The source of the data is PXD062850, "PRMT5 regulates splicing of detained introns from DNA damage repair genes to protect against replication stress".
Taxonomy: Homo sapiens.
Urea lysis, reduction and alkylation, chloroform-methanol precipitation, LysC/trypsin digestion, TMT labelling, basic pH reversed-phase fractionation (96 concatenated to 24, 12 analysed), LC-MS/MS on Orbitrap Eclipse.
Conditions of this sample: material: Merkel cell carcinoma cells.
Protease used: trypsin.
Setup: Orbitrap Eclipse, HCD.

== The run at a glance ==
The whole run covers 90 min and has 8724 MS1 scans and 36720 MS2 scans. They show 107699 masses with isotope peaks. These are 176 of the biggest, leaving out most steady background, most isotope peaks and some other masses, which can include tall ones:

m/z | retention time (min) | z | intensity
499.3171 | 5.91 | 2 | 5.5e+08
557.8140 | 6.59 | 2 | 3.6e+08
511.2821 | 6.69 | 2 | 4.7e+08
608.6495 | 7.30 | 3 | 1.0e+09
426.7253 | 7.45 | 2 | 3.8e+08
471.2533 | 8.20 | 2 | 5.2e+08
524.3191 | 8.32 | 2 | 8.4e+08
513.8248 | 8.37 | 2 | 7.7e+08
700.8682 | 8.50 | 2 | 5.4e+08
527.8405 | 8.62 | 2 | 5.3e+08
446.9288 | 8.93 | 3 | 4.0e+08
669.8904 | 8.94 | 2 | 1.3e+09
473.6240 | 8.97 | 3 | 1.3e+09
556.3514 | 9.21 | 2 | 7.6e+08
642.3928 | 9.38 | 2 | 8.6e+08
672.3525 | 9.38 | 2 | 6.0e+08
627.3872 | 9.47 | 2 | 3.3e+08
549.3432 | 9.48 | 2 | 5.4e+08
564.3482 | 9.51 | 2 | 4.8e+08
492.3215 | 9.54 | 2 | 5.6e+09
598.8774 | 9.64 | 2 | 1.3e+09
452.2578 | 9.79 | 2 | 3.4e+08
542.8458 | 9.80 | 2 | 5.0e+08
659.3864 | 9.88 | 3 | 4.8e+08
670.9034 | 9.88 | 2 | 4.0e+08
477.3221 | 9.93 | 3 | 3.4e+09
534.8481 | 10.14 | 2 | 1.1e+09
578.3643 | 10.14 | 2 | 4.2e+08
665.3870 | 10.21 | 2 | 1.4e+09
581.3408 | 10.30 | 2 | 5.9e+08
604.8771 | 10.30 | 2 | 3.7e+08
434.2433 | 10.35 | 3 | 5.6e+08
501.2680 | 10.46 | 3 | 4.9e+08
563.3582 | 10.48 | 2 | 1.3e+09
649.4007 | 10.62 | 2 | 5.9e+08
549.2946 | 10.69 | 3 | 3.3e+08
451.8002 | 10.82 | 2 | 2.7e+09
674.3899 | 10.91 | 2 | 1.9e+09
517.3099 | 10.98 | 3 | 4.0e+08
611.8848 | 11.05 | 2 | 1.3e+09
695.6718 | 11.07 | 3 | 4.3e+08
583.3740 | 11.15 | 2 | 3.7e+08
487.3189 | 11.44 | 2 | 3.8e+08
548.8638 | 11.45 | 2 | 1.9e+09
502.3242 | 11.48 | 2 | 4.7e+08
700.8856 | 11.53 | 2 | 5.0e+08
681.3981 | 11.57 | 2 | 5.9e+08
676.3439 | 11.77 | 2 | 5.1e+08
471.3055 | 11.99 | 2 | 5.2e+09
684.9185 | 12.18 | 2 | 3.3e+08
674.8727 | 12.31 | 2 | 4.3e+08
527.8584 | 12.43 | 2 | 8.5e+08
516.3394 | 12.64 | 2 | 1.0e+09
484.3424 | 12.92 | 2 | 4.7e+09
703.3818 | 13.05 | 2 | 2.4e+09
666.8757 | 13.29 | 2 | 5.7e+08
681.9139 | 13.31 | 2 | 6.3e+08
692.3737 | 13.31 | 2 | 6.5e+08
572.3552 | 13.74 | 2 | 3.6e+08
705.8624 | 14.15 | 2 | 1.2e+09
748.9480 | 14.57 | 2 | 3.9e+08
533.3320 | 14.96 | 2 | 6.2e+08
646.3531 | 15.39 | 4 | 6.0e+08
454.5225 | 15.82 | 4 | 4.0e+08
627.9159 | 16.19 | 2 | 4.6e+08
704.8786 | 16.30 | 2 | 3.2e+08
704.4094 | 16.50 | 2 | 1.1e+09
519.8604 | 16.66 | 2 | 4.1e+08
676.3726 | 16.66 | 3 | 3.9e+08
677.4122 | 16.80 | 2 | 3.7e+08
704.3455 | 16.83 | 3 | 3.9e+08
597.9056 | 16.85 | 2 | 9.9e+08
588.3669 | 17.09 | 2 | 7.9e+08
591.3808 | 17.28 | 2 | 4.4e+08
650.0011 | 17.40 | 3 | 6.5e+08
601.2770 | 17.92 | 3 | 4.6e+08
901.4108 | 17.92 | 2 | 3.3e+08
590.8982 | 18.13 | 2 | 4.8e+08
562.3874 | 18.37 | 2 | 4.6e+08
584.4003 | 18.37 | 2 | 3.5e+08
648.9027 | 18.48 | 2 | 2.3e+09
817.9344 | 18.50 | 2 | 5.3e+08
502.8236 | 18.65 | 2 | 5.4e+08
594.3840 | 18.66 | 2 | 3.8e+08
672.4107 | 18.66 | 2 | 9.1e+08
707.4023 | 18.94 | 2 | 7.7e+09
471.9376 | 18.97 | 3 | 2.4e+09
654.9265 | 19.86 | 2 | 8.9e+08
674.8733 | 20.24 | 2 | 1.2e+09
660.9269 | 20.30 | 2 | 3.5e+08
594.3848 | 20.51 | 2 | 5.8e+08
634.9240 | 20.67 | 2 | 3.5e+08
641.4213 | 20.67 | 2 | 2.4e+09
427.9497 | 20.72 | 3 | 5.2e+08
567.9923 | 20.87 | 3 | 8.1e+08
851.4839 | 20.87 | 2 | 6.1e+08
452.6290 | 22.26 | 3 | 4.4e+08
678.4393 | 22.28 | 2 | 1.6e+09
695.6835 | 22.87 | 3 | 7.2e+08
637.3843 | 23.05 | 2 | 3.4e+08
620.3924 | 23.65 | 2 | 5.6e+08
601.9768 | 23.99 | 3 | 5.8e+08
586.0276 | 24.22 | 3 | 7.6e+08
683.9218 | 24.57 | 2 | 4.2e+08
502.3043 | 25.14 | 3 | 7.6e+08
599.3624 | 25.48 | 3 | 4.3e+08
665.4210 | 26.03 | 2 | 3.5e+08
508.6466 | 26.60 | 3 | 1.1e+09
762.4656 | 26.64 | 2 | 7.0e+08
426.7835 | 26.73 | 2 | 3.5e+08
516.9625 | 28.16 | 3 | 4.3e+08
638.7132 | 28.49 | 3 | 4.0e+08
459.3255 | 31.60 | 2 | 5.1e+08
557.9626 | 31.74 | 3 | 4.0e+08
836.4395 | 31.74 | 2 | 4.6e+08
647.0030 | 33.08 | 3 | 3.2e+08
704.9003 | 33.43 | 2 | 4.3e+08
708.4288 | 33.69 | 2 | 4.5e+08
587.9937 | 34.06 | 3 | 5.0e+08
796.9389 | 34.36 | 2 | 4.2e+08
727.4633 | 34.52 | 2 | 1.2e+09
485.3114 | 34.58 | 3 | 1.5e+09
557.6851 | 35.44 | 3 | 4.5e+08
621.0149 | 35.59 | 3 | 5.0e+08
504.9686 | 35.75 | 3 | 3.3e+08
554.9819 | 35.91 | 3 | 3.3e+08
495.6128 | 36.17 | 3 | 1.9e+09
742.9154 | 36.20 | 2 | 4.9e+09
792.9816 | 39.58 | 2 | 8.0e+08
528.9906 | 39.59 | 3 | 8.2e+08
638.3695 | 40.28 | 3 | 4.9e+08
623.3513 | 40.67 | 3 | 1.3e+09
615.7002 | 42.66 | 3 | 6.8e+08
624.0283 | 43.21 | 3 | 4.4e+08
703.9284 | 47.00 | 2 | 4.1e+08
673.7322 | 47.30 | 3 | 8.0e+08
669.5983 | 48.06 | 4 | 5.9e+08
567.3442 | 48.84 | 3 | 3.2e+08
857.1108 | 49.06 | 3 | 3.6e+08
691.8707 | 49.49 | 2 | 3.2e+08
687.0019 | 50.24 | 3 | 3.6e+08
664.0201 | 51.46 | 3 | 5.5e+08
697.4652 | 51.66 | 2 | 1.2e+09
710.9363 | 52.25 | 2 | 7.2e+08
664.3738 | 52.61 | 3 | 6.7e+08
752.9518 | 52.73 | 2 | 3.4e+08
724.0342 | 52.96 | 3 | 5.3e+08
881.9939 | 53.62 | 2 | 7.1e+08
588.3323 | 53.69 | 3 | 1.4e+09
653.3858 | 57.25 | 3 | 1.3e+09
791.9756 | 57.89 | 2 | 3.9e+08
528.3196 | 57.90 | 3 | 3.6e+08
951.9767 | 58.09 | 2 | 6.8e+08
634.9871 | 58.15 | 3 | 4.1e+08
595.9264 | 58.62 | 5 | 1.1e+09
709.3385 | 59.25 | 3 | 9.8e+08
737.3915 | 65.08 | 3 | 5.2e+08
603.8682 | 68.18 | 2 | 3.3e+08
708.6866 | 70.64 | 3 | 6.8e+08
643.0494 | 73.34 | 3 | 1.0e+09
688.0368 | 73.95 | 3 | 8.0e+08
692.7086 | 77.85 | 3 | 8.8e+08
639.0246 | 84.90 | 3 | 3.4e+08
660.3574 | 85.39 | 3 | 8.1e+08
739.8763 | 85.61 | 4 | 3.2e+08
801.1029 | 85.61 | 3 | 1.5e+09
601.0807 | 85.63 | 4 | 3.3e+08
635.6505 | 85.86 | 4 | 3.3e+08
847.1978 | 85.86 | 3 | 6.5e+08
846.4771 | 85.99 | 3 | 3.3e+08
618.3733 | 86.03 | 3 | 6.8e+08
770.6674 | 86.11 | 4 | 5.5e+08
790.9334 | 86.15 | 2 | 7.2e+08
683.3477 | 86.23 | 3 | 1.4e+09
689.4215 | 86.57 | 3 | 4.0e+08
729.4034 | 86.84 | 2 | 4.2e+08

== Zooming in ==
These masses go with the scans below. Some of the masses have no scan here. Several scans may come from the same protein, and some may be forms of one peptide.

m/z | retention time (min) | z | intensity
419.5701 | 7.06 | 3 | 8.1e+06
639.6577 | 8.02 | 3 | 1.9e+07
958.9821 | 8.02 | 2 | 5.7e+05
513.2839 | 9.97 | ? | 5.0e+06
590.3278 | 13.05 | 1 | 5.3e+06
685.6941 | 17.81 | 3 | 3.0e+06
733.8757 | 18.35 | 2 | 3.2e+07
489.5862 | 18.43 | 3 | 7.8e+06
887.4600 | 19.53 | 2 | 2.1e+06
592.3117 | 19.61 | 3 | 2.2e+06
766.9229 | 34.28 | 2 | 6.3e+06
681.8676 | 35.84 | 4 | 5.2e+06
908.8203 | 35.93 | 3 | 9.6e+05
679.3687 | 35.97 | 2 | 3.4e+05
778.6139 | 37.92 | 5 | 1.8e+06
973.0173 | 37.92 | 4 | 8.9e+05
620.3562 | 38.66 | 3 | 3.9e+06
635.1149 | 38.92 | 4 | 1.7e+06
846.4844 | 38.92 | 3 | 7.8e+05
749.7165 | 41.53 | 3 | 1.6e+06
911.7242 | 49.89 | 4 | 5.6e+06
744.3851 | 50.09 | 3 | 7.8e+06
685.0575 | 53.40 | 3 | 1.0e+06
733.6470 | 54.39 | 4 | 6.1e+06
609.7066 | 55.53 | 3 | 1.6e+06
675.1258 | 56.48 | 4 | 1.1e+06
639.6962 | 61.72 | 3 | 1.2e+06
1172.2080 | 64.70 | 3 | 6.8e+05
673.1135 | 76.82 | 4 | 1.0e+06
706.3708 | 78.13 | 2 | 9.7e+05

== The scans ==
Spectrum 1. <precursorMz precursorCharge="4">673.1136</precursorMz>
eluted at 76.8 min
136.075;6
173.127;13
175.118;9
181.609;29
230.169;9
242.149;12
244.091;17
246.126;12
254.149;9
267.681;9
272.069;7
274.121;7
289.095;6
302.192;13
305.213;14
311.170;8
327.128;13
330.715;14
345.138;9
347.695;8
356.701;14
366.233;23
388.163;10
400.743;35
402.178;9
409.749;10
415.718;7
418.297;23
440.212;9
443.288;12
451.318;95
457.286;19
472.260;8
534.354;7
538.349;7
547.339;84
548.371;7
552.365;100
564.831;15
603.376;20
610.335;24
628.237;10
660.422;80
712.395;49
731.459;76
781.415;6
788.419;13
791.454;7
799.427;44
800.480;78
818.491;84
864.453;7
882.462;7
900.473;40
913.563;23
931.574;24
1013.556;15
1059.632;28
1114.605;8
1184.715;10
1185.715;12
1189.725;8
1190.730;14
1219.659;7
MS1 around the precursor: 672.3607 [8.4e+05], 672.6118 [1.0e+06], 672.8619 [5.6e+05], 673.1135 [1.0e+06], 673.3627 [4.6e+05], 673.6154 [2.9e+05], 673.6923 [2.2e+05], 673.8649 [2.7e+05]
Best candidate: (+304.21)-LELASLQC(+57.02)LNETLTSC(+57.02)TK(+304.21) (prob. 99%)
Interpreted peaks:
int(LQ): 242.149
int(NE): 244.091
int(C(+57.02)L-CO): 246.126
y2-H2O 2+: 267.681
int(C(+57.02)L): 274.121
int(QC(+57.02)): 289.095
cleaved tag: 305.213
int(NET-H2O): 327.128
int(NET): 345.138
y3-H2O 2+: 347.695
y3 2+: 356.701
int(C(+57.02)LN): 388.163
int(LQC(+57.02)): 402.178
b1: 418.297
y1: 451.318
y2-H2O: 534.354
b2: 547.339
y2: 552.365
b3: 660.422
y3: 712.395
b4: 731.459
y4-H2O: 781.415
y4: 799.427
b5-H2O: 800.480
b5: 818.491
y5-H2O: 882.462
y5: 900.473
b6-H2O: 913.563
b6: 931.574
y6: 1013.556
b7: 1059.632
y7: 1114.605
b8: 1219.659

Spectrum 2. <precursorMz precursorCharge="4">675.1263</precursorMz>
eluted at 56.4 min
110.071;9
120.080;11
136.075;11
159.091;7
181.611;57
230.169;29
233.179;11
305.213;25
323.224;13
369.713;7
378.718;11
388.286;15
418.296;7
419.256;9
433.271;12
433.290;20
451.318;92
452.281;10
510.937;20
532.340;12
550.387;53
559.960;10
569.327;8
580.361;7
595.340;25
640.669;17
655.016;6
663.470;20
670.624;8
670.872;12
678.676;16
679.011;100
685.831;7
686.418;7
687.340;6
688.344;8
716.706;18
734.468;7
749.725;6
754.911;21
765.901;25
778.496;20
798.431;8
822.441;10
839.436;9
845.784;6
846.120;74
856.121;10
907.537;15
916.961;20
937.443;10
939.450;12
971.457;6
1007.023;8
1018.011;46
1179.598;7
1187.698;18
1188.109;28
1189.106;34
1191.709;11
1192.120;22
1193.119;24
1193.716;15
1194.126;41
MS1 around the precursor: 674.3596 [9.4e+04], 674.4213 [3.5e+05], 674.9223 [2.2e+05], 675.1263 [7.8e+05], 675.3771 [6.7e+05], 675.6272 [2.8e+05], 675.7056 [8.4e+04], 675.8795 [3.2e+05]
Best candidate: (+304.21)-QK(+304.21)PSNTEDFIEDIVK(+304.21) with a sodium ion in place of a proton (+21.982 Da) (unlocalised) (prob. 90%)
Interpreted peaks:
Imm-F: 120.080
cleaved tag: 305.213
b1: 433.271
b2 2+: 433.290
y1: 451.318
y2: 550.387
y3: 663.470
prec-H2O 4+: 670.624
prec-NH3 4+: 670.872
b8 2+: 765.901
y4: 778.496
b9 2+: 839.436
y5: 907.537
y13 2+: 916.961
b12 2+: 1018.011

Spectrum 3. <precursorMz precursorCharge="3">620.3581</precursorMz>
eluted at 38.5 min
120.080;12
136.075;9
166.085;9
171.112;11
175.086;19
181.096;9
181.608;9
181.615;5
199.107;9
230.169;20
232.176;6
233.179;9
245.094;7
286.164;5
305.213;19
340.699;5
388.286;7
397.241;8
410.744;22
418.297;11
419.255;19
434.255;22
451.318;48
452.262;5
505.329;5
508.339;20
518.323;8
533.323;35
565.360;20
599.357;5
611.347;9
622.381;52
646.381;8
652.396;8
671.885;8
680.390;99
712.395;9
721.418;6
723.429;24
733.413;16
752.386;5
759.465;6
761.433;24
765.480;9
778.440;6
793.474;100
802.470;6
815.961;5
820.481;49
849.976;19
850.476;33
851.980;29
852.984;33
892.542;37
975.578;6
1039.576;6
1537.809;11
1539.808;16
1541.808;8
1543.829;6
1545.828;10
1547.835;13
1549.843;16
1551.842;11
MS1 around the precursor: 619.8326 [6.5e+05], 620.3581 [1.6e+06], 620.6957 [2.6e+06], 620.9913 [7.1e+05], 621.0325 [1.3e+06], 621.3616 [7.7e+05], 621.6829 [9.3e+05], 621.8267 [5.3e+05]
Best candidate: (+304.21)-EVFLVM(+15.99)PTGGGK(+304.21) (prob. 99%)
Interpreted peaks:
Imm-F: 120.080
int(PT-CO): 171.112
int(PT-H2O): 181.096
int(PT): 199.107
int(M(+15.99)P): 245.094
cleaved tag: 305.213
y6 2+: 410.744
b1: 434.255
y1: 451.318
a2: 505.329
y2: 508.339
b2: 533.323
y3: 565.360
y4: 622.381
a3: 652.396
b3: 680.390
y5: 723.429
a4: 765.480
b4: 793.474
y6-H2O: 802.470
y6: 820.481
b5: 892.542
b6-CH4SO: 975.578
b6: 1039.576

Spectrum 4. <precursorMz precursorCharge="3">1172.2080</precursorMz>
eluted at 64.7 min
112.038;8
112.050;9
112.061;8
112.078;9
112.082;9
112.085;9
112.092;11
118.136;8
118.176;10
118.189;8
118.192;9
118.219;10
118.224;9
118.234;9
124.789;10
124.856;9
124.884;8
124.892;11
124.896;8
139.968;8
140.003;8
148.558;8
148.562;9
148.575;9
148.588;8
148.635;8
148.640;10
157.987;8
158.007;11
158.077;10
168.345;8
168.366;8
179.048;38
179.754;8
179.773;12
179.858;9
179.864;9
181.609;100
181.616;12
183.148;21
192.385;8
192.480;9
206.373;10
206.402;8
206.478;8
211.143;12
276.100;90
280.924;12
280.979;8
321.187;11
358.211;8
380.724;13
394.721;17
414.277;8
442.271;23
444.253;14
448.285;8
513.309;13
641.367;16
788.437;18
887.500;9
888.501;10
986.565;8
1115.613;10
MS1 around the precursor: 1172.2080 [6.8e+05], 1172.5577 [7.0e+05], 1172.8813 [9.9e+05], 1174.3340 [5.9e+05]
Best candidate: (+304.21)-HAQFVVEQVESYDEAGDSDEQPIFLTPC(+57.02) (prob. 90%)
Interpreted peaks:
y1: 179.048
y2: 276.100
b3 2+: 321.187
int(PIF): 358.211
b4 2+: 394.721
a1: 414.277
b1: 442.271
b5 2+: 444.253
b2: 513.309
b3: 641.367
b4: 788.437
b5: 887.500
b5 isotope: 888.501
b6: 986.565
b7: 1115.613

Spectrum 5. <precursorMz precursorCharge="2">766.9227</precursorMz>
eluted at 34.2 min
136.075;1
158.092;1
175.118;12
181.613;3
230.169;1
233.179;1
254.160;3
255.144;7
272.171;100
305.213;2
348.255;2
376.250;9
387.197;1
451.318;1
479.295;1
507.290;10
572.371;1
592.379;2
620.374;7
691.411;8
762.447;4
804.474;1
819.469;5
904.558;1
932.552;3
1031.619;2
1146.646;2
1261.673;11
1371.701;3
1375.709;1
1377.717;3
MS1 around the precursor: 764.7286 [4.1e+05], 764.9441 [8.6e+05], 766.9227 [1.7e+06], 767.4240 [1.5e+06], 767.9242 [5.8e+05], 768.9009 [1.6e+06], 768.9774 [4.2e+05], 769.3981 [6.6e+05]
Best candidate: (+304.21)-AMIAAGLVDDPR (prob. 99%)
Interpreted peaks:
y1-NH3: 158.092
y1: 175.118
y2-H2O: 254.160
y2-NH3: 255.144
y2: 272.171
cleaved tag: 305.213
a1: 348.255
b1: 376.250
y3: 387.197
a2: 479.295
b2: 507.290
a3: 592.379
b3: 620.374
b4: 691.411
b5: 762.447
b6: 819.469
a7: 904.558
b7: 932.552
b8: 1031.619
b9: 1146.646
b10: 1261.673

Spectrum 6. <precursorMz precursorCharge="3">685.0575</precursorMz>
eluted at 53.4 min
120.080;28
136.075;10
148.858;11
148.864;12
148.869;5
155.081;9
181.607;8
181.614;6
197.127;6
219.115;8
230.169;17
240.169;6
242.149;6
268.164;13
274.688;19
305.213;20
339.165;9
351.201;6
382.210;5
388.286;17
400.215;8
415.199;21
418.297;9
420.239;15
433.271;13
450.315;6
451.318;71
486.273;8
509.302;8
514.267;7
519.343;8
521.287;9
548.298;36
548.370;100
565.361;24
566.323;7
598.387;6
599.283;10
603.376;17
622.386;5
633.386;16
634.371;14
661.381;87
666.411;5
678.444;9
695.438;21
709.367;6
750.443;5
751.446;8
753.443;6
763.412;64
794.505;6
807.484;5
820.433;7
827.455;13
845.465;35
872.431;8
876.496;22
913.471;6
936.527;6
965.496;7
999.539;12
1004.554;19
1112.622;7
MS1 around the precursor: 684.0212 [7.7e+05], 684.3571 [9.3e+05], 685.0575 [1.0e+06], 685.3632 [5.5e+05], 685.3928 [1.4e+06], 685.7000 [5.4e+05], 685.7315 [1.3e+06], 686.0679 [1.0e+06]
Best candidate: (+304.21)-TDLEIQIEELNK(+304.21) (prob. 98%)
Interpreted peaks:
cleaved tag: 305.213
y1: 451.318
b2: 521.287
y2: 565.361
b3: 634.371
y3: 678.444
b4: 763.412
y4: 807.484
b5: 876.496
y5: 936.527
b6: 1004.554
Likely co-fragmented peptide: (+304.21)-DQIPSPGLM(+15.99)VFPK(+304.21) [z=3] - b2 548.298, y2 548.370, b3 661.381, y3 695.438, y4 794.505, b5 845.465, b7 999.539, b8 1112.622

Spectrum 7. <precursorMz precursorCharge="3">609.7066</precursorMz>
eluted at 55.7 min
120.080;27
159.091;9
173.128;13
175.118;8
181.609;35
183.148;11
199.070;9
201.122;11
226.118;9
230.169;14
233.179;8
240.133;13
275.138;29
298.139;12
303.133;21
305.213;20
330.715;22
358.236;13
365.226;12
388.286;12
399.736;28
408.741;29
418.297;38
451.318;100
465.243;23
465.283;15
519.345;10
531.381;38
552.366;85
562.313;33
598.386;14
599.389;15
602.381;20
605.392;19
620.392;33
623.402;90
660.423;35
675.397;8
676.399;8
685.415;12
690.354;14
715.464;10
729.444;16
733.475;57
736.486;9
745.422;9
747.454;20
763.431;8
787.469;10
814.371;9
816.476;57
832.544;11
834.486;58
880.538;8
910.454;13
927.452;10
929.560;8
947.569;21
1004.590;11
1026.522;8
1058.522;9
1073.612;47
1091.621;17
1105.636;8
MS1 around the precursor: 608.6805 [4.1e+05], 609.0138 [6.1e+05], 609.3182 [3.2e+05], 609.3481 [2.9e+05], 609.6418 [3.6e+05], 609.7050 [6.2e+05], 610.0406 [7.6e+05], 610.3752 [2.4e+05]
Best candidate: (+304.21)-LIESSLGSIATK(+304.21) (prob. 99%)
Interpreted peaks:
int(SL-CO): 173.128
int(SL): 201.122
cleaved tag: 305.213
b1: 418.297
y1: 451.318
b2: 531.381
y2: 552.366
y3-H2O: 605.392
y3: 623.402
b3: 660.423
b4-H2O: 729.444
y4: 736.486
b4: 747.454
b5-H2O: 816.476
b5: 834.486
y6: 880.538
b6-H2O: 929.560
b6: 947.569
b7: 1004.590
b8-H2O: 1073.612
b8: 1091.621

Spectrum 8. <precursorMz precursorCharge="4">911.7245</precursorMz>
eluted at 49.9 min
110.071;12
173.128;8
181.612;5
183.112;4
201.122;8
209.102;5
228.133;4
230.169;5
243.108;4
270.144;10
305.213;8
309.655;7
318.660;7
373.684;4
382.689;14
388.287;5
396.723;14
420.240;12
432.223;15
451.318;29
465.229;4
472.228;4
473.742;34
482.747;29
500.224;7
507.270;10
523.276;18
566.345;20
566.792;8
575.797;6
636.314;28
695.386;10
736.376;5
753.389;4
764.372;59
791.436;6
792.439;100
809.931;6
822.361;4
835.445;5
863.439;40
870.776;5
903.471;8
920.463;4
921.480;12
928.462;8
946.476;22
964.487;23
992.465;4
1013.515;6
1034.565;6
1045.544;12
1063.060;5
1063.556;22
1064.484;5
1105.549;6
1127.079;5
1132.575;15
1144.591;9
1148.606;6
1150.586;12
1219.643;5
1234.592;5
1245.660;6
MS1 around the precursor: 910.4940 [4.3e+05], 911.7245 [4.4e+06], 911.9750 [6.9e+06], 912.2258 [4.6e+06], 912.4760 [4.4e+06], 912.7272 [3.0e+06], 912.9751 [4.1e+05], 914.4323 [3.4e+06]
Best candidate: (+304.21)-DSEQVTVSLQNLGIHAGAYHANLEPEDK(+304.21) (prob. 99%)
Interpreted peaks:
Imm-H: 110.071
int(VT-CO): 173.128
int(VT-H2O): 183.112
int(VT): 201.122
int(HA): 209.102
int(QV): 228.133
int(QN): 243.108
cleaved tag: 305.213
y4 2+: 396.723
b1: 420.240
y1: 451.318
b2: 507.270
y2: 566.345
b3: 636.314
y3: 695.386
a4: 736.376
b4: 764.372
y4: 792.439
a5: 835.445
b5: 863.439
b22 3+: 870.776
y5-H2O: 903.471
y5: 921.480
y14 2+: 928.462
b6-H2O: 946.476
b6: 964.487
y16 2+: 1013.515
y6: 1034.565
b7-H2O: 1045.544
b18 2+: 1063.060
b7: 1063.556
y18 2+: 1127.079
b8-H2O: 1132.575
b19 2+: 1144.591
y7: 1148.606
b8: 1150.586
y8: 1219.643
b9-H2O: 1245.660

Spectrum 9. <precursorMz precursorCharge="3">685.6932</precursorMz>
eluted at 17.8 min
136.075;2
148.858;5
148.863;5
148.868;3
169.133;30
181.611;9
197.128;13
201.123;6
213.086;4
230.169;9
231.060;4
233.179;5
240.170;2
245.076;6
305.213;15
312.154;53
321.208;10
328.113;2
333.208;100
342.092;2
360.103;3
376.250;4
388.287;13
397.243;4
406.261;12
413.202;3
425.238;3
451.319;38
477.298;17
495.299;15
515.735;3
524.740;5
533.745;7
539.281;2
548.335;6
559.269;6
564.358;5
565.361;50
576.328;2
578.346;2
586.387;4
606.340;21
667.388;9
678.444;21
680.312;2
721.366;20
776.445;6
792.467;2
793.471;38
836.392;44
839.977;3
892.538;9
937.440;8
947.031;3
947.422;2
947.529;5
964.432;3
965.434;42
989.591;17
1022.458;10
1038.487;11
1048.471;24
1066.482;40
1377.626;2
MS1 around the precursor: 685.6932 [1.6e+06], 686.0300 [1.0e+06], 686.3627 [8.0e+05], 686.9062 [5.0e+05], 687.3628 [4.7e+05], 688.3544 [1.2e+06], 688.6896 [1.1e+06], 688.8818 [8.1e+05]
Best candidate: (+304.21)-TAEDDETPVDLNK(+304.21) (prob. 99%)
Interpreted peaks:
int(PV-CO): 169.133
int(PV): 197.128
int(DD): 231.060
int(ED): 245.076
cleaved tag: 305.213
int(PVD): 312.154
int(EDD-H2O): 342.092
int(EDD): 360.103
y4 2+: 397.243
b1: 406.261
int(TPVD): 413.202
int(PVDL): 425.238
y1: 451.319
b2: 477.298
y6 2+: 495.299
int(PVDLN): 539.281
y2-NH3: 548.335
y2: 565.361
a3: 578.346
b3: 606.340
y3: 678.444
b4: 721.366
y4-NH3: 776.445
y4: 793.471
b5: 836.392
y5: 892.538
a6: 937.440
b6-H2O: 947.422
b6: 965.434
y6: 989.591
a7: 1038.487
b7-H2O: 1048.471
b7: 1066.482
b10: 1377.626

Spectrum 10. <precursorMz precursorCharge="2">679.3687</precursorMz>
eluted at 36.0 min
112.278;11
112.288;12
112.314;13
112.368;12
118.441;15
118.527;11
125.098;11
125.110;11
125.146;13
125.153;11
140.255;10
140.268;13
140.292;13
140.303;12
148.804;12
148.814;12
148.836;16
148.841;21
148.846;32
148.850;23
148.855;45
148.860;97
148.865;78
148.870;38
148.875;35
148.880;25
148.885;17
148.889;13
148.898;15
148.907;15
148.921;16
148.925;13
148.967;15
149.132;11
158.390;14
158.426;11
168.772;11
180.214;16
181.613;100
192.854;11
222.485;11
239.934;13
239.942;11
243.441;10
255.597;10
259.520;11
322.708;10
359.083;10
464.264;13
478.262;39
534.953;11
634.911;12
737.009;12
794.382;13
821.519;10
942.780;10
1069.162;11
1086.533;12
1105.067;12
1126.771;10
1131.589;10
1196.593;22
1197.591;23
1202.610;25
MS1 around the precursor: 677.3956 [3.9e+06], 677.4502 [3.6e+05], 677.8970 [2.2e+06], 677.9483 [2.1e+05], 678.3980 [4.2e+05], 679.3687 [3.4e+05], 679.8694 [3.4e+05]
Best candidate: none found

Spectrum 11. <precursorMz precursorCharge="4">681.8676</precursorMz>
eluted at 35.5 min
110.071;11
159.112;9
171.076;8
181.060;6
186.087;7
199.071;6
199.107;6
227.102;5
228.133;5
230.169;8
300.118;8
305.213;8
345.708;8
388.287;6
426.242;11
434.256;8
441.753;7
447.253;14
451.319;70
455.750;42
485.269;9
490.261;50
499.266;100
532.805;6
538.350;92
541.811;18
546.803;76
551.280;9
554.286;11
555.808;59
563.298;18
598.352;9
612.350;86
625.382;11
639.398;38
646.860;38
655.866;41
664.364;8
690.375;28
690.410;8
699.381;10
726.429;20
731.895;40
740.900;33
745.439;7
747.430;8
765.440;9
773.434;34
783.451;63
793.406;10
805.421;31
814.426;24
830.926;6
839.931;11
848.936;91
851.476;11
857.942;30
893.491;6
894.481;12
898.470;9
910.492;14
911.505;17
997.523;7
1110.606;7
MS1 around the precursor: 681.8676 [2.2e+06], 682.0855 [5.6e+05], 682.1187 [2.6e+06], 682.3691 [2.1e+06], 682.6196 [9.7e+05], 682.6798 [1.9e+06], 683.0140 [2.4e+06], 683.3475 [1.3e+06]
Best candidate: (+304.21)-EEPLHSIISSTESVQGSTSK(+304.21) (prob. 99%)
Interpreted peaks:
Imm-H: 110.071
int(QG): 186.087
int(EP-CO): 199.107
int(EP): 227.102
int(VQ): 228.133
cleaved tag: 305.213
b1: 434.256
y6-H2O 2+: 447.253
y1: 451.319
b5 2+: 455.750
b6-H2O 2+: 490.261
b6 2+: 499.266
y2: 538.350
b7-H2O 2+: 546.803
b7 2+: 555.808
b2: 563.298
b8 2+: 612.350
y3: 639.398
b9-H2O 2+: 646.860
b9 2+: 655.866
b10-H2O 2+: 690.375
b10 2+: 699.381
y4: 726.429
b11-H2O 2+: 740.900
a4: 745.439
y5-H2O: 765.440
b4: 773.434
y5: 783.451
b12-H2O 2+: 805.421
b12 2+: 814.426
b13-H2O 2+: 848.936
b13 2+: 857.942
y6-H2O: 893.491
y6-NH3: 894.481
b14-H2O 2+: 898.470
b5: 910.492
y6: 911.505
b6: 997.523
b7: 1110.606

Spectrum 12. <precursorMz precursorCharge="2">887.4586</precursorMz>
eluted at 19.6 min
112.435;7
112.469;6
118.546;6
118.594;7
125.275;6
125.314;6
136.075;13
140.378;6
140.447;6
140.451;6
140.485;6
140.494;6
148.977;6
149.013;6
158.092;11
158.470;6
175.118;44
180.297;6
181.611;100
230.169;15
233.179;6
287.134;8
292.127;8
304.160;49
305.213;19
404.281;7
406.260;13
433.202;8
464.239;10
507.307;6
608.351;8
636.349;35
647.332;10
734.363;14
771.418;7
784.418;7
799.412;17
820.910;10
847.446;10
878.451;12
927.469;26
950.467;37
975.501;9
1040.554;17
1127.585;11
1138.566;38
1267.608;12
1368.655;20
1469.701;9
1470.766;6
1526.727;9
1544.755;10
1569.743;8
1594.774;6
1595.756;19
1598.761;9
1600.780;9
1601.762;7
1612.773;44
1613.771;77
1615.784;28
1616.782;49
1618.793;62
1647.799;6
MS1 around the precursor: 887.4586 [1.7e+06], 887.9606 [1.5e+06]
Best candidate: (+304.21)-TTEYQLSTLEER (prob. 99%)
Interpreted peaks:
Imm-Y: 136.075
y1-NH3: 158.092
y1: 175.118
y2-NH3: 287.134
y2: 304.160
cleaved tag: 305.213
b1: 406.260
y3: 433.202
b2: 507.307
a3: 608.351
b3: 636.349
y5: 647.332
y6: 734.363
a4: 771.418
b4: 799.412
y7: 847.446
prec-H2O 2+: 878.451
b5: 927.469
y8: 975.501
b6: 1040.554
b7: 1127.585
y9: 1138.566
y10: 1267.608
y11: 1368.655
b10: 1470.766

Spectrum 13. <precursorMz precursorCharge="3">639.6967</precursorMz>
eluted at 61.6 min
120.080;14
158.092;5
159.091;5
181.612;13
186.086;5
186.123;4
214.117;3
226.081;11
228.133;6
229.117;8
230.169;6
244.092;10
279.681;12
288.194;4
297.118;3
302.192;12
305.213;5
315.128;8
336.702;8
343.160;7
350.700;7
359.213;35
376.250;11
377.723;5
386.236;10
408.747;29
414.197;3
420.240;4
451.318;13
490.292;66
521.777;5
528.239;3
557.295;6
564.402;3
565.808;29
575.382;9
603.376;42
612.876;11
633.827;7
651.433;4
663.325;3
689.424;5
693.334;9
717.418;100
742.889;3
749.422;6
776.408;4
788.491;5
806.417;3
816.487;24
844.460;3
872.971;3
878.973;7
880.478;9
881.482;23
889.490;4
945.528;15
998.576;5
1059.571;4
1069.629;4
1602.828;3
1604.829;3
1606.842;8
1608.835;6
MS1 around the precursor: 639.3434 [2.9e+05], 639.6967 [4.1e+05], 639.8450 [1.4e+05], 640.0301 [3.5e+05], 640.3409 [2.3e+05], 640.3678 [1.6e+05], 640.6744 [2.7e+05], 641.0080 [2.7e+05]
Best candidate: no confident match

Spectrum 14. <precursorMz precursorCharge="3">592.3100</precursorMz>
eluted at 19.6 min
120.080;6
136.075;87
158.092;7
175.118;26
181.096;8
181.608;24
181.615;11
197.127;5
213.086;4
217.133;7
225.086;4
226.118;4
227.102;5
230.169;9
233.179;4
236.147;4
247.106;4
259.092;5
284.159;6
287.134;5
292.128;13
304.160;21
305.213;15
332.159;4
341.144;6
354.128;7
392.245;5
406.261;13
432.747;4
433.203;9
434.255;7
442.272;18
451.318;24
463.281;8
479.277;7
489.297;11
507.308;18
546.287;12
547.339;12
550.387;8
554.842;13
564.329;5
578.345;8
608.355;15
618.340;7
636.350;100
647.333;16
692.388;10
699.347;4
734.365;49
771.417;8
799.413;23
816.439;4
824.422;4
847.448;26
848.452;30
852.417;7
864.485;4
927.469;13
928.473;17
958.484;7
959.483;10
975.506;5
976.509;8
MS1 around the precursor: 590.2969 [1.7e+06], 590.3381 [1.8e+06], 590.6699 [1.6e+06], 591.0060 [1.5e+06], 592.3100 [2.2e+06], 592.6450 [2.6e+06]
Best candidate: (+304.21)-TTEYQLSTLEER with an M+1 precursor (prob. 99%)
Interpreted peaks:
Imm-Y: 136.075
y1-NH3: 158.092
y1: 175.118
int(EE): 259.092
y2-NH3: 287.134
int(YQ): 292.128
y2: 304.160
cleaved tag: 305.213
b1: 406.261
y3: 433.203
b2-H2O: 489.297
b2: 507.308
y4: 546.287
a3: 608.355
b3-H2O: 618.340
b3: 636.350
y5: 647.333
y6: 734.365
a4: 771.417
b4: 799.413
y7: 847.448
y7 isotope: 848.452
b5: 927.469
b5 isotope: 928.473
y8-NH3: 958.484
y8-NH3 isotope: 959.483
y8: 975.506
y8 isotope: 976.509

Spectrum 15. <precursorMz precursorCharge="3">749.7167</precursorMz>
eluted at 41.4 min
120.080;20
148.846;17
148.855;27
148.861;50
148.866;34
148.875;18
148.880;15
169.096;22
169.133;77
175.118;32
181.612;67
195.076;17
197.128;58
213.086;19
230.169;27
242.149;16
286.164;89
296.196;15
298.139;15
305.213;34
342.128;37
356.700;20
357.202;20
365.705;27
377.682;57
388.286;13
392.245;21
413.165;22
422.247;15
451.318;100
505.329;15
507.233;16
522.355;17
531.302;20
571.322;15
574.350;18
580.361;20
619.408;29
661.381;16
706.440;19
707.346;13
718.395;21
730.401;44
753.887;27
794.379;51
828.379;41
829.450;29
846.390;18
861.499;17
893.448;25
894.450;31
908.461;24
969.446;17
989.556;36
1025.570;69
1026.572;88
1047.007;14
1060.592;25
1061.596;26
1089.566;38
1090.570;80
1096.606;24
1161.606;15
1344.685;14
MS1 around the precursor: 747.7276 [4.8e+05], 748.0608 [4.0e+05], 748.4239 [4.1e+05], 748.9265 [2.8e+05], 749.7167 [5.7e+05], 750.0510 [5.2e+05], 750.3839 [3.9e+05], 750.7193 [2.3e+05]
Best candidate: (+304.21)-SLS(+79.97)SSLQAPVVSTVGM(+15.99)QR (prob. 95%)
Interpreted peaks:
y1: 175.118
cleaved tag: 305.213
b1: 392.245
b2: 505.329
y4: 507.233
b3-H3PO4: 574.350
b4-H3PO4: 661.381
y6: 707.346
y7: 794.379
b5-H2O: 828.379
y8-CH4SO: 829.450
b5: 846.390
b6-H3PO4: 861.499
y8: 893.448
b7-H3PO4: 989.556
y10-CH4SO: 1025.570
y10-CH4SO isotope: 1026.572
b8-H3PO4: 1060.592
b8-H3PO4 isotope: 1061.596
y10: 1089.566
y11-CH4SO: 1096.606

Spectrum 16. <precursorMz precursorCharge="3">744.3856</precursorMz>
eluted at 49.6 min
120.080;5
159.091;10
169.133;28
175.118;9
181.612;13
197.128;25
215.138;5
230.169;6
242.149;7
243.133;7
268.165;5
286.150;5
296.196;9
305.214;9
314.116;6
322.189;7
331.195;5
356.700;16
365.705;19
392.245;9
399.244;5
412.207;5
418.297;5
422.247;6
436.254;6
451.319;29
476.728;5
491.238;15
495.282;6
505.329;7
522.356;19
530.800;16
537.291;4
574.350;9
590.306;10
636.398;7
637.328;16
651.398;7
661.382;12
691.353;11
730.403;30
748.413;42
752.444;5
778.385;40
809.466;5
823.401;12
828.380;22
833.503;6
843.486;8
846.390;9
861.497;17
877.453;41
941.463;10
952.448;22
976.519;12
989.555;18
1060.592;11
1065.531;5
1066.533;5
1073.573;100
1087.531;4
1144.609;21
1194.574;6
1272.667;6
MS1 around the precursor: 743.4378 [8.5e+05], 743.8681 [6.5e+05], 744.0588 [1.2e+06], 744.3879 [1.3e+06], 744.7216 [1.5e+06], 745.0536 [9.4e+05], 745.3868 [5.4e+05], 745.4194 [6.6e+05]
Compared with scan 15, this peptide measures about 15.99 Da lighter. Recurring here: that scan's b1, b2, b5 and y1. Moved by the same mass: scan 15's y4 to 491.238, y6 to 691.353, y7 to 778.385, y8 to 877.453, y10 to 1073.573.
Best candidate: (+304.21)-SLS(+79.97)SSLQAPVVSTVGMQR (prob. 90%) / (+304.21)-SLSS(+79.97)SLQAPVVSTVGMQR (prob. 10%)
Interpreted peaks (best match):
int(PV-CO): 169.133
y1: 175.118
int(PV): 197.128
int(LQ): 242.149
int(APV): 268.165
y2-NH3: 286.150
int(PVV): 296.196
cleaved tag: 305.214
b1: 392.245
y4: 491.238
b2: 505.329
y10 2+: 537.291
b3-H3PO4: 574.350
y5: 590.306
b4-H3PO4: 661.382
y6: 691.353
b5-H3PO4: 748.413
y7: 778.385
b5-H2O: 828.380
b5: 846.390
b6-H3PO4: 861.497
y8: 877.453
b6-H2O: 941.463
y9: 976.519
b7-H3PO4: 989.555
b8-H3PO4: 1060.592
y10: 1073.573
b7: 1087.531
y11: 1144.609
y12: 1272.667

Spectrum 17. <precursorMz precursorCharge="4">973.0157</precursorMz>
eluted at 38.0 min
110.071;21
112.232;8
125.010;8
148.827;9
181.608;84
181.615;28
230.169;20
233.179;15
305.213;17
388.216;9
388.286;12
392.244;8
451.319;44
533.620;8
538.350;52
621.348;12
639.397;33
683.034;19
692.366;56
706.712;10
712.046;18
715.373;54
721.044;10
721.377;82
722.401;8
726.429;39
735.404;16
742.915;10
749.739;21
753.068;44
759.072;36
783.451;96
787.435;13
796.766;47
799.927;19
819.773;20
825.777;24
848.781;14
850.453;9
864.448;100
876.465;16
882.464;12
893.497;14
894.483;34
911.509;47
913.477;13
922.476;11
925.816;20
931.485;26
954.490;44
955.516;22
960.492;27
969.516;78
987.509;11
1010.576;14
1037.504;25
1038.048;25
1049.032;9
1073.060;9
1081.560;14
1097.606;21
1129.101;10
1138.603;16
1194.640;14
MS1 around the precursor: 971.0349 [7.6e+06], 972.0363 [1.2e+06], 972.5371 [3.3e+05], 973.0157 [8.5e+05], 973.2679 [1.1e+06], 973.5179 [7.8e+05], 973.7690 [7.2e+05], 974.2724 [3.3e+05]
Compared with scan 11, the neutral mass is about 1164.59 Da heavier. Shared peaks include scan 11's y1, y2, y3, y4, y5 and y6. Shifted by that mass, divided by the ion's charge: that scan's b5 2+ to 1038.048 (b13 2+ here), b6 2+ to 1081.560 (b14 2+ here), b8 2+ to 1194.640 (b16 2+ here).
Best candidate: (+304.21)-STQTAEDK(+304.21)EEPLHSIISSTESVQGSTSK(+304.21) (prob. 99%)
Interpreted peaks:
Imm-H: 110.071
cleaved tag: 305.213
b1: 392.244
y1: 451.319
y2: 538.350
b3: 621.348
y3: 639.397
b13 3+: 692.366
b14 3+: 721.377
b4: 722.401
y4: 726.429
b8 2+: 735.404
b15 3+: 759.072
y5: 783.451
b16 3+: 796.766
b9 2+: 799.927
b17 3+: 825.777
b10 2+: 864.448
y6-H2O: 893.497
y6-NH3: 894.483
y6: 911.509
b6: 922.476
b20 3+: 931.485
b21 3+: 960.492
b12 2+: 969.516
y7: 1010.576
b7: 1037.504
b13 2+: 1038.048
b14 2+: 1081.560
y8: 1097.606
b15-H2O 2+: 1129.101
b16 2+: 1194.640

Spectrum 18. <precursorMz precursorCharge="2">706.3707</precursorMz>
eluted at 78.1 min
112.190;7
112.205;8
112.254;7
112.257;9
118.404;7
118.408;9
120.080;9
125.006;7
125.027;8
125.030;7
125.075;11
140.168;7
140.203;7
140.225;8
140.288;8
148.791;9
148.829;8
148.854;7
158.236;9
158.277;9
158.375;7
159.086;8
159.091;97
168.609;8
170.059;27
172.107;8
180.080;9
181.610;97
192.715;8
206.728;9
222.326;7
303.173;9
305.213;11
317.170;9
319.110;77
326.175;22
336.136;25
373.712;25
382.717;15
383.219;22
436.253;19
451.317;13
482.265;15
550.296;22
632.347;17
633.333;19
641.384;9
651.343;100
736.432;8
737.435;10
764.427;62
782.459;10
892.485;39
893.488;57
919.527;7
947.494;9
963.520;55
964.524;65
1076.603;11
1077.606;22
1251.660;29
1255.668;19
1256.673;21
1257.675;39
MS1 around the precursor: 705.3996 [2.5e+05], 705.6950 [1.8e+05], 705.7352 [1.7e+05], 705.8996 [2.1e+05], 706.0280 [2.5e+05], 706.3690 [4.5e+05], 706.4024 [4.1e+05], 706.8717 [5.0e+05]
Best candidate: (+304.21)-MNTLQAIWM (prob. 99%)
Interpreted peaks:
Imm-W: 159.091
cleaved tag: 305.213
y2: 336.136
b1: 436.253
b2: 550.296
b3-H2O: 633.333
b3: 651.343
a4: 736.432
b4: 764.427
b5: 892.485
b6: 963.520
b6 isotope: 964.524
b7: 1076.603

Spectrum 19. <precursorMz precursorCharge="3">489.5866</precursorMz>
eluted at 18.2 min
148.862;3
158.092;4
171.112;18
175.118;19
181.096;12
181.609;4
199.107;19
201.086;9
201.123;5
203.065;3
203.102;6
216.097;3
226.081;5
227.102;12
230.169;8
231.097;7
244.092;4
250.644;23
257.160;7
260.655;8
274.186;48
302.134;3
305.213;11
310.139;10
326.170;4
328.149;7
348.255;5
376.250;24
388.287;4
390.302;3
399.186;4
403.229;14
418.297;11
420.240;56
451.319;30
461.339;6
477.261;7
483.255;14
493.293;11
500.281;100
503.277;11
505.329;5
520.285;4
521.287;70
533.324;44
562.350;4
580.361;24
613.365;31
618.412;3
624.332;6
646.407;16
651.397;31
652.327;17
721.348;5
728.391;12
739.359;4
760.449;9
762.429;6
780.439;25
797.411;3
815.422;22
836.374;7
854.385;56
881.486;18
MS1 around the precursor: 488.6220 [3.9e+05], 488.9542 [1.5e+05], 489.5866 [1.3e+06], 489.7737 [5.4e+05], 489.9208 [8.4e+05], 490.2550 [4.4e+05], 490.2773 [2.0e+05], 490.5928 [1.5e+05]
Best candidate: (+304.21)-DTMSDLPEVR (prob. 99%)
Interpreted peaks:
y1-NH3: 158.092
y1: 175.118
int(PE-CO): 199.107
int(SD): 203.065
int(PE): 227.102
y4 2+: 250.644
y2-NH3: 257.160
y2: 274.186
cleaved tag: 305.213
int(DLP): 326.170
y3: 403.229
b1: 420.240
y4-NH3: 483.255
a2: 493.293
y4: 500.281
b2-H2O: 503.277
b2: 521.287
y5: 613.365
a3: 624.332
b3: 652.327
b4-H2O: 721.348
y6: 728.391
b4: 739.359
y7-H2O: 797.411
y7: 815.422
b5-H2O: 836.374
b5: 854.385

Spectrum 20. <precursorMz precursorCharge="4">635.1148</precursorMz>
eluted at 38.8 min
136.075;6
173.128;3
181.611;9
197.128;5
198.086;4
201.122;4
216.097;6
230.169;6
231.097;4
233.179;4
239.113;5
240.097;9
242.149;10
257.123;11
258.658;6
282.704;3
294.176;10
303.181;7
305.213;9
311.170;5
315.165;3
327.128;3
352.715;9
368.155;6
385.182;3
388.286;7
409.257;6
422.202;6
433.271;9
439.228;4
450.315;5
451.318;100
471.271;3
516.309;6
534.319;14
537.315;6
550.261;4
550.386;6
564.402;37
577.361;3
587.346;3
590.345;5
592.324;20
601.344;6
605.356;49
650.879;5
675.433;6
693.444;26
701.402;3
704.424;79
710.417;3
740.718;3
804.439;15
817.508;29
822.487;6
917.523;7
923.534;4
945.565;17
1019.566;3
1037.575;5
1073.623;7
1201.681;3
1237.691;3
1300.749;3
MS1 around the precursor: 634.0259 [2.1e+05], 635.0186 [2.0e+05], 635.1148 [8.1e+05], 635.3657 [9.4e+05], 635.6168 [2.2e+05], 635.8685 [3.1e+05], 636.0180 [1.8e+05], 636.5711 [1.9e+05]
Best candidate: (+304.21)-QTAVLQQQVTVNTEELK(+304.21) (prob. 99%)
Interpreted peaks:
int(VT-CO): 173.128
int(NT-H2O): 198.086
int(VT): 201.122
int(NT): 216.097
int(TE): 231.097
int(LQ): 242.149
int(QQ): 257.123
y2 2+: 282.704
cleaved tag: 305.213
int(TVN): 315.165
int(QQQ): 385.182
b1: 433.271
y1: 451.318
b2-H2O: 516.309
b2: 534.319
y2: 564.402
a3: 577.361
b3-H2O: 587.346
b3: 605.356
y3-H2O: 675.433
y3: 693.444
b4: 704.424
b5: 817.508
y4: 822.487
y5: 923.534
b6: 945.565
y6-H2O: 1019.566
y6: 1037.575
b7: 1073.623
b8: 1201.681
y8: 1237.691
b9: 1300.749

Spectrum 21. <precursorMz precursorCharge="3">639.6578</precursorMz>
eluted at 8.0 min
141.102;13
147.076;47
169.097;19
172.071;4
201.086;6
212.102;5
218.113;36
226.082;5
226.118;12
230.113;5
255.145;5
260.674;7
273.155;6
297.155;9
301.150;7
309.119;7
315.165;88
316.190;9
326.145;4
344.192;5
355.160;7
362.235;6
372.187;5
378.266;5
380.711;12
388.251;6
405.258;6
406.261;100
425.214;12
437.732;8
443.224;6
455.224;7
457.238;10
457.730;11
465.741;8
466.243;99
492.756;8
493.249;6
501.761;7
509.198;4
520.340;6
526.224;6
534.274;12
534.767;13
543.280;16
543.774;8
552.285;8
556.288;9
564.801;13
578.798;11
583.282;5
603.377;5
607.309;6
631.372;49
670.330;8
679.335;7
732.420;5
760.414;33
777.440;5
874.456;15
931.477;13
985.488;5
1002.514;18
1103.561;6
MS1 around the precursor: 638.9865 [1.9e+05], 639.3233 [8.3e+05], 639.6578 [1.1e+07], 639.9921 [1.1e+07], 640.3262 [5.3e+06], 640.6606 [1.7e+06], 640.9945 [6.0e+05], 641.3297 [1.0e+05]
Best candidate: (+304.21)-TPQENGATAGSGVQPAQ (prob. 99%)
Interpreted peaks:
int(PA-CO): 141.102
y1: 147.076
int(PA): 169.097
int(NG): 172.071
y2-NH3: 201.086
int(GAT-H2O): 212.102
y2: 218.113
int(PQ): 226.118
int(GAT): 230.113
y3-H2O: 297.155
int(GATA): 301.150
y3: 315.165
int(PQE): 355.160
int(SGVQ): 372.187
a1: 378.266
b1: 406.261
y4-H2O: 425.214
y4: 443.224
int(PQENG): 526.224
a3: 603.377
b3: 631.372
a4: 732.420
b4: 760.414
b5: 874.456
b6: 931.477
b7-NH3: 985.488
b7: 1002.514
b8: 1103.561

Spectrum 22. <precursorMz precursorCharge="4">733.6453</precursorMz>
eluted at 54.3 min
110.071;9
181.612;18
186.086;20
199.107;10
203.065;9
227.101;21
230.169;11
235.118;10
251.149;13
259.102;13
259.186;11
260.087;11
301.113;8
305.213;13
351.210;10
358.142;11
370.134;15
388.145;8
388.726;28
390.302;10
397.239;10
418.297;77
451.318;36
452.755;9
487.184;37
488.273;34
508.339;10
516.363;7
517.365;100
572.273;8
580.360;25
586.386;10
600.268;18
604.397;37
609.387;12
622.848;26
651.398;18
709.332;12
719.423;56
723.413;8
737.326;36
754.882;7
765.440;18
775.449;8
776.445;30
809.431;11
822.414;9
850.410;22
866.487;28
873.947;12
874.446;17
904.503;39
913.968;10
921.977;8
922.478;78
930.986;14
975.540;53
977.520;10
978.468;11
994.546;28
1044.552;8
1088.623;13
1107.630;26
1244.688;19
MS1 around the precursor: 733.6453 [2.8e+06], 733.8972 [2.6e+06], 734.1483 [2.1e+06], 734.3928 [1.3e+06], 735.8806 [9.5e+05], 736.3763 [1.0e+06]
Best candidate: (+304.21)-LVSDGQALPEMEIHLQTNAEK(+304.21) (prob. 99%)
Interpreted peaks:
Imm-H: 110.071
int(GQ): 186.086
int(PE-CO): 199.107
int(SD): 203.065
int(PE): 227.101
int(IH): 251.149
int(SDG): 260.087
int(DGQ): 301.113
cleaved tag: 305.213
int(PEM): 358.142
int(SDGQ): 388.145
a1: 390.302
b1: 418.297
y1: 451.318
int(PEME): 487.184
b2: 517.365
y2: 580.360
b3-H2O: 586.386
int(PEMEI): 600.268
b3: 604.397
y8 2+: 622.848
y3: 651.398
b4: 719.423
int(PEMEIH): 737.326
y4: 765.440
b5: 776.445
y11 2+: 809.431
y5: 866.487
y12 2+: 873.947
y12 2+ isotope: 874.446
b6: 904.503
y13-NH3 2+: 913.968
y13 2+: 922.478
b7: 975.540
y6-NH3: 977.520
y6: 994.546
b8: 1088.623
y7: 1107.630
y8: 1244.688

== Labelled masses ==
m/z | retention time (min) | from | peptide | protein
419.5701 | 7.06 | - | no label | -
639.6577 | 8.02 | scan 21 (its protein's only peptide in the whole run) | (+304.21)-TPQENGATAGSGVQPAQ | AGPAT2 (rests on one peptide)
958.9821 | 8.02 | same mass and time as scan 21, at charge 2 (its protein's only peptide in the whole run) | (+304.21)-TPQENGATAGSGVQPAQ | AGPAT2 (rests on one peptide)
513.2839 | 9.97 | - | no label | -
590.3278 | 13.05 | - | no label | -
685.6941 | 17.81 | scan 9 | (+304.21)-TAEDDETPVDLNK(+304.21) | PIK3C2A
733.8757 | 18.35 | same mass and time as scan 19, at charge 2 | (+304.21)-DTMSDLPEVR | DNMT1
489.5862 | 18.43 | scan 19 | (+304.21)-DTMSDLPEVR | DNMT1
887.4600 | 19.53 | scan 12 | (+304.21)-TTEYQLSTLEER | KRT20 (or a close relative)
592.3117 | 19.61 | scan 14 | (+304.21)-TTEYQLSTLEER with an M+1 precursor | KRT20 (or a close relative)
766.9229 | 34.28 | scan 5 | (+304.21)-AMIAAGLVDDPR | TRAP1
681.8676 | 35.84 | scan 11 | (+304.21)-EEPLHSIISSTESVQGSTSK(+304.21) | TRAP1
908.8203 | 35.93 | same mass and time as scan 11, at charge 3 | (+304.21)-EEPLHSIISSTESVQGSTSK(+304.21) | TRAP1
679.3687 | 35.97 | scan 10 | no label | -
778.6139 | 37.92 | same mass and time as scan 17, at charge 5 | (+304.21)-STQTAEDK(+304.21)EEPLHSIISSTESVQGSTSK(+304.21) | TRAP1
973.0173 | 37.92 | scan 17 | (+304.21)-STQTAEDK(+304.21)EEPLHSIISSTESVQGSTSK(+304.21) | TRAP1
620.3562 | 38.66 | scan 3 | (+304.21)-EVFLVM(+15.99)PTGGGK(+304.21) | RECQL
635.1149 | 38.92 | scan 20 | (+304.21)-QTAVLQQQVTVNTEELK(+304.21) | KRT20 (or a close relative)
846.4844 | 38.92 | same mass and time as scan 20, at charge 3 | (+304.21)-QTAVLQQQVTVNTEELK(+304.21) | KRT20 (or a close relative)
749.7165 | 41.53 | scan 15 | (+304.21)-SLS(+79.97)SSLQAPVVSTVGM(+15.99)QR | KRT20 (or a close relative)
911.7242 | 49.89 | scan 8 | (+304.21)-DSEQVTVSLQNLGIHAGAYHANLEPEDK(+304.21) | RECQL
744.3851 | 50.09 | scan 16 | (+304.21)-SLS(+79.97)SSLQAPVVSTVGMQR (site uncertain) | KRT20 (or a close relative)
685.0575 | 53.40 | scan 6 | (+304.21)-TDLEIQIEELNK(+304.21) | KRT20 (or a close relative)
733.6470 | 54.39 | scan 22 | (+304.21)-LVSDGQALPEMEIHLQTNAEK(+304.21) | TRAP1
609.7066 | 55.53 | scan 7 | (+304.21)-LIESSLGSIATK(+304.21) | PIK3C2A
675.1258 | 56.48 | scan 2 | (+304.21)-QK(+304.21)PSNTEDFIEDIVK(+304.21), carrying a sodium ion in place of a proton (+21.982 Da) at an undetermined site | RECQL
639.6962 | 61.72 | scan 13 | no label | -
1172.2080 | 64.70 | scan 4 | (+304.21)-HAQFVVEQVESYDEAGDSDEQPIFLTPC(+57.02) | DNMT1
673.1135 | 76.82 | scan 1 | (+304.21)-LELASLQC(+57.02)LNETLTSC(+57.02)TK(+304.21) | DNAJC2
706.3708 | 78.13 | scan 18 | (+304.21)-MNTLQAIWM | TRAP1

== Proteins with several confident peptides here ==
- Scans 2, 3 and 8: 3 peptides of ATP-dependent DNA helicase Q1 (RECQL, P46063). These scans cover residues 108-119, 292-306 and 326-353 of its 649 residues.
- Scans 4 and 19: 2 peptides of DNA (cytosine-5)-methyltransferase 1 (DNMT1, P26358). These scans cover residues 553-580 and 1369-1378 of its 1616 residues.
- Scans 5, 11, 17, 18 and 22: 5 peptides of Heat shock protein 75 kDa, mitochondrial (TRAP1, Q12931). These scans cover residues 60-87, 131-151, 292-300 and 676-687 of its 704 residues.
- Scans 6, 12, 14, 15, 16 and 20: 4 peptides of Keratin, type I cytoskeletal 20 (KRT20, P35900). These scans cover residues 11-28, 188-199, 264-280 and 381-392 of its 424 residues.
- Scans 7 and 9: 2 peptides of Phosphatidylinositol 4-phosphate 3-kinase C2 domain-containing subunit alpha (PIK3C2A, O00443). These scans cover residues 520-532 and 1374-1385 of its 1686 residues.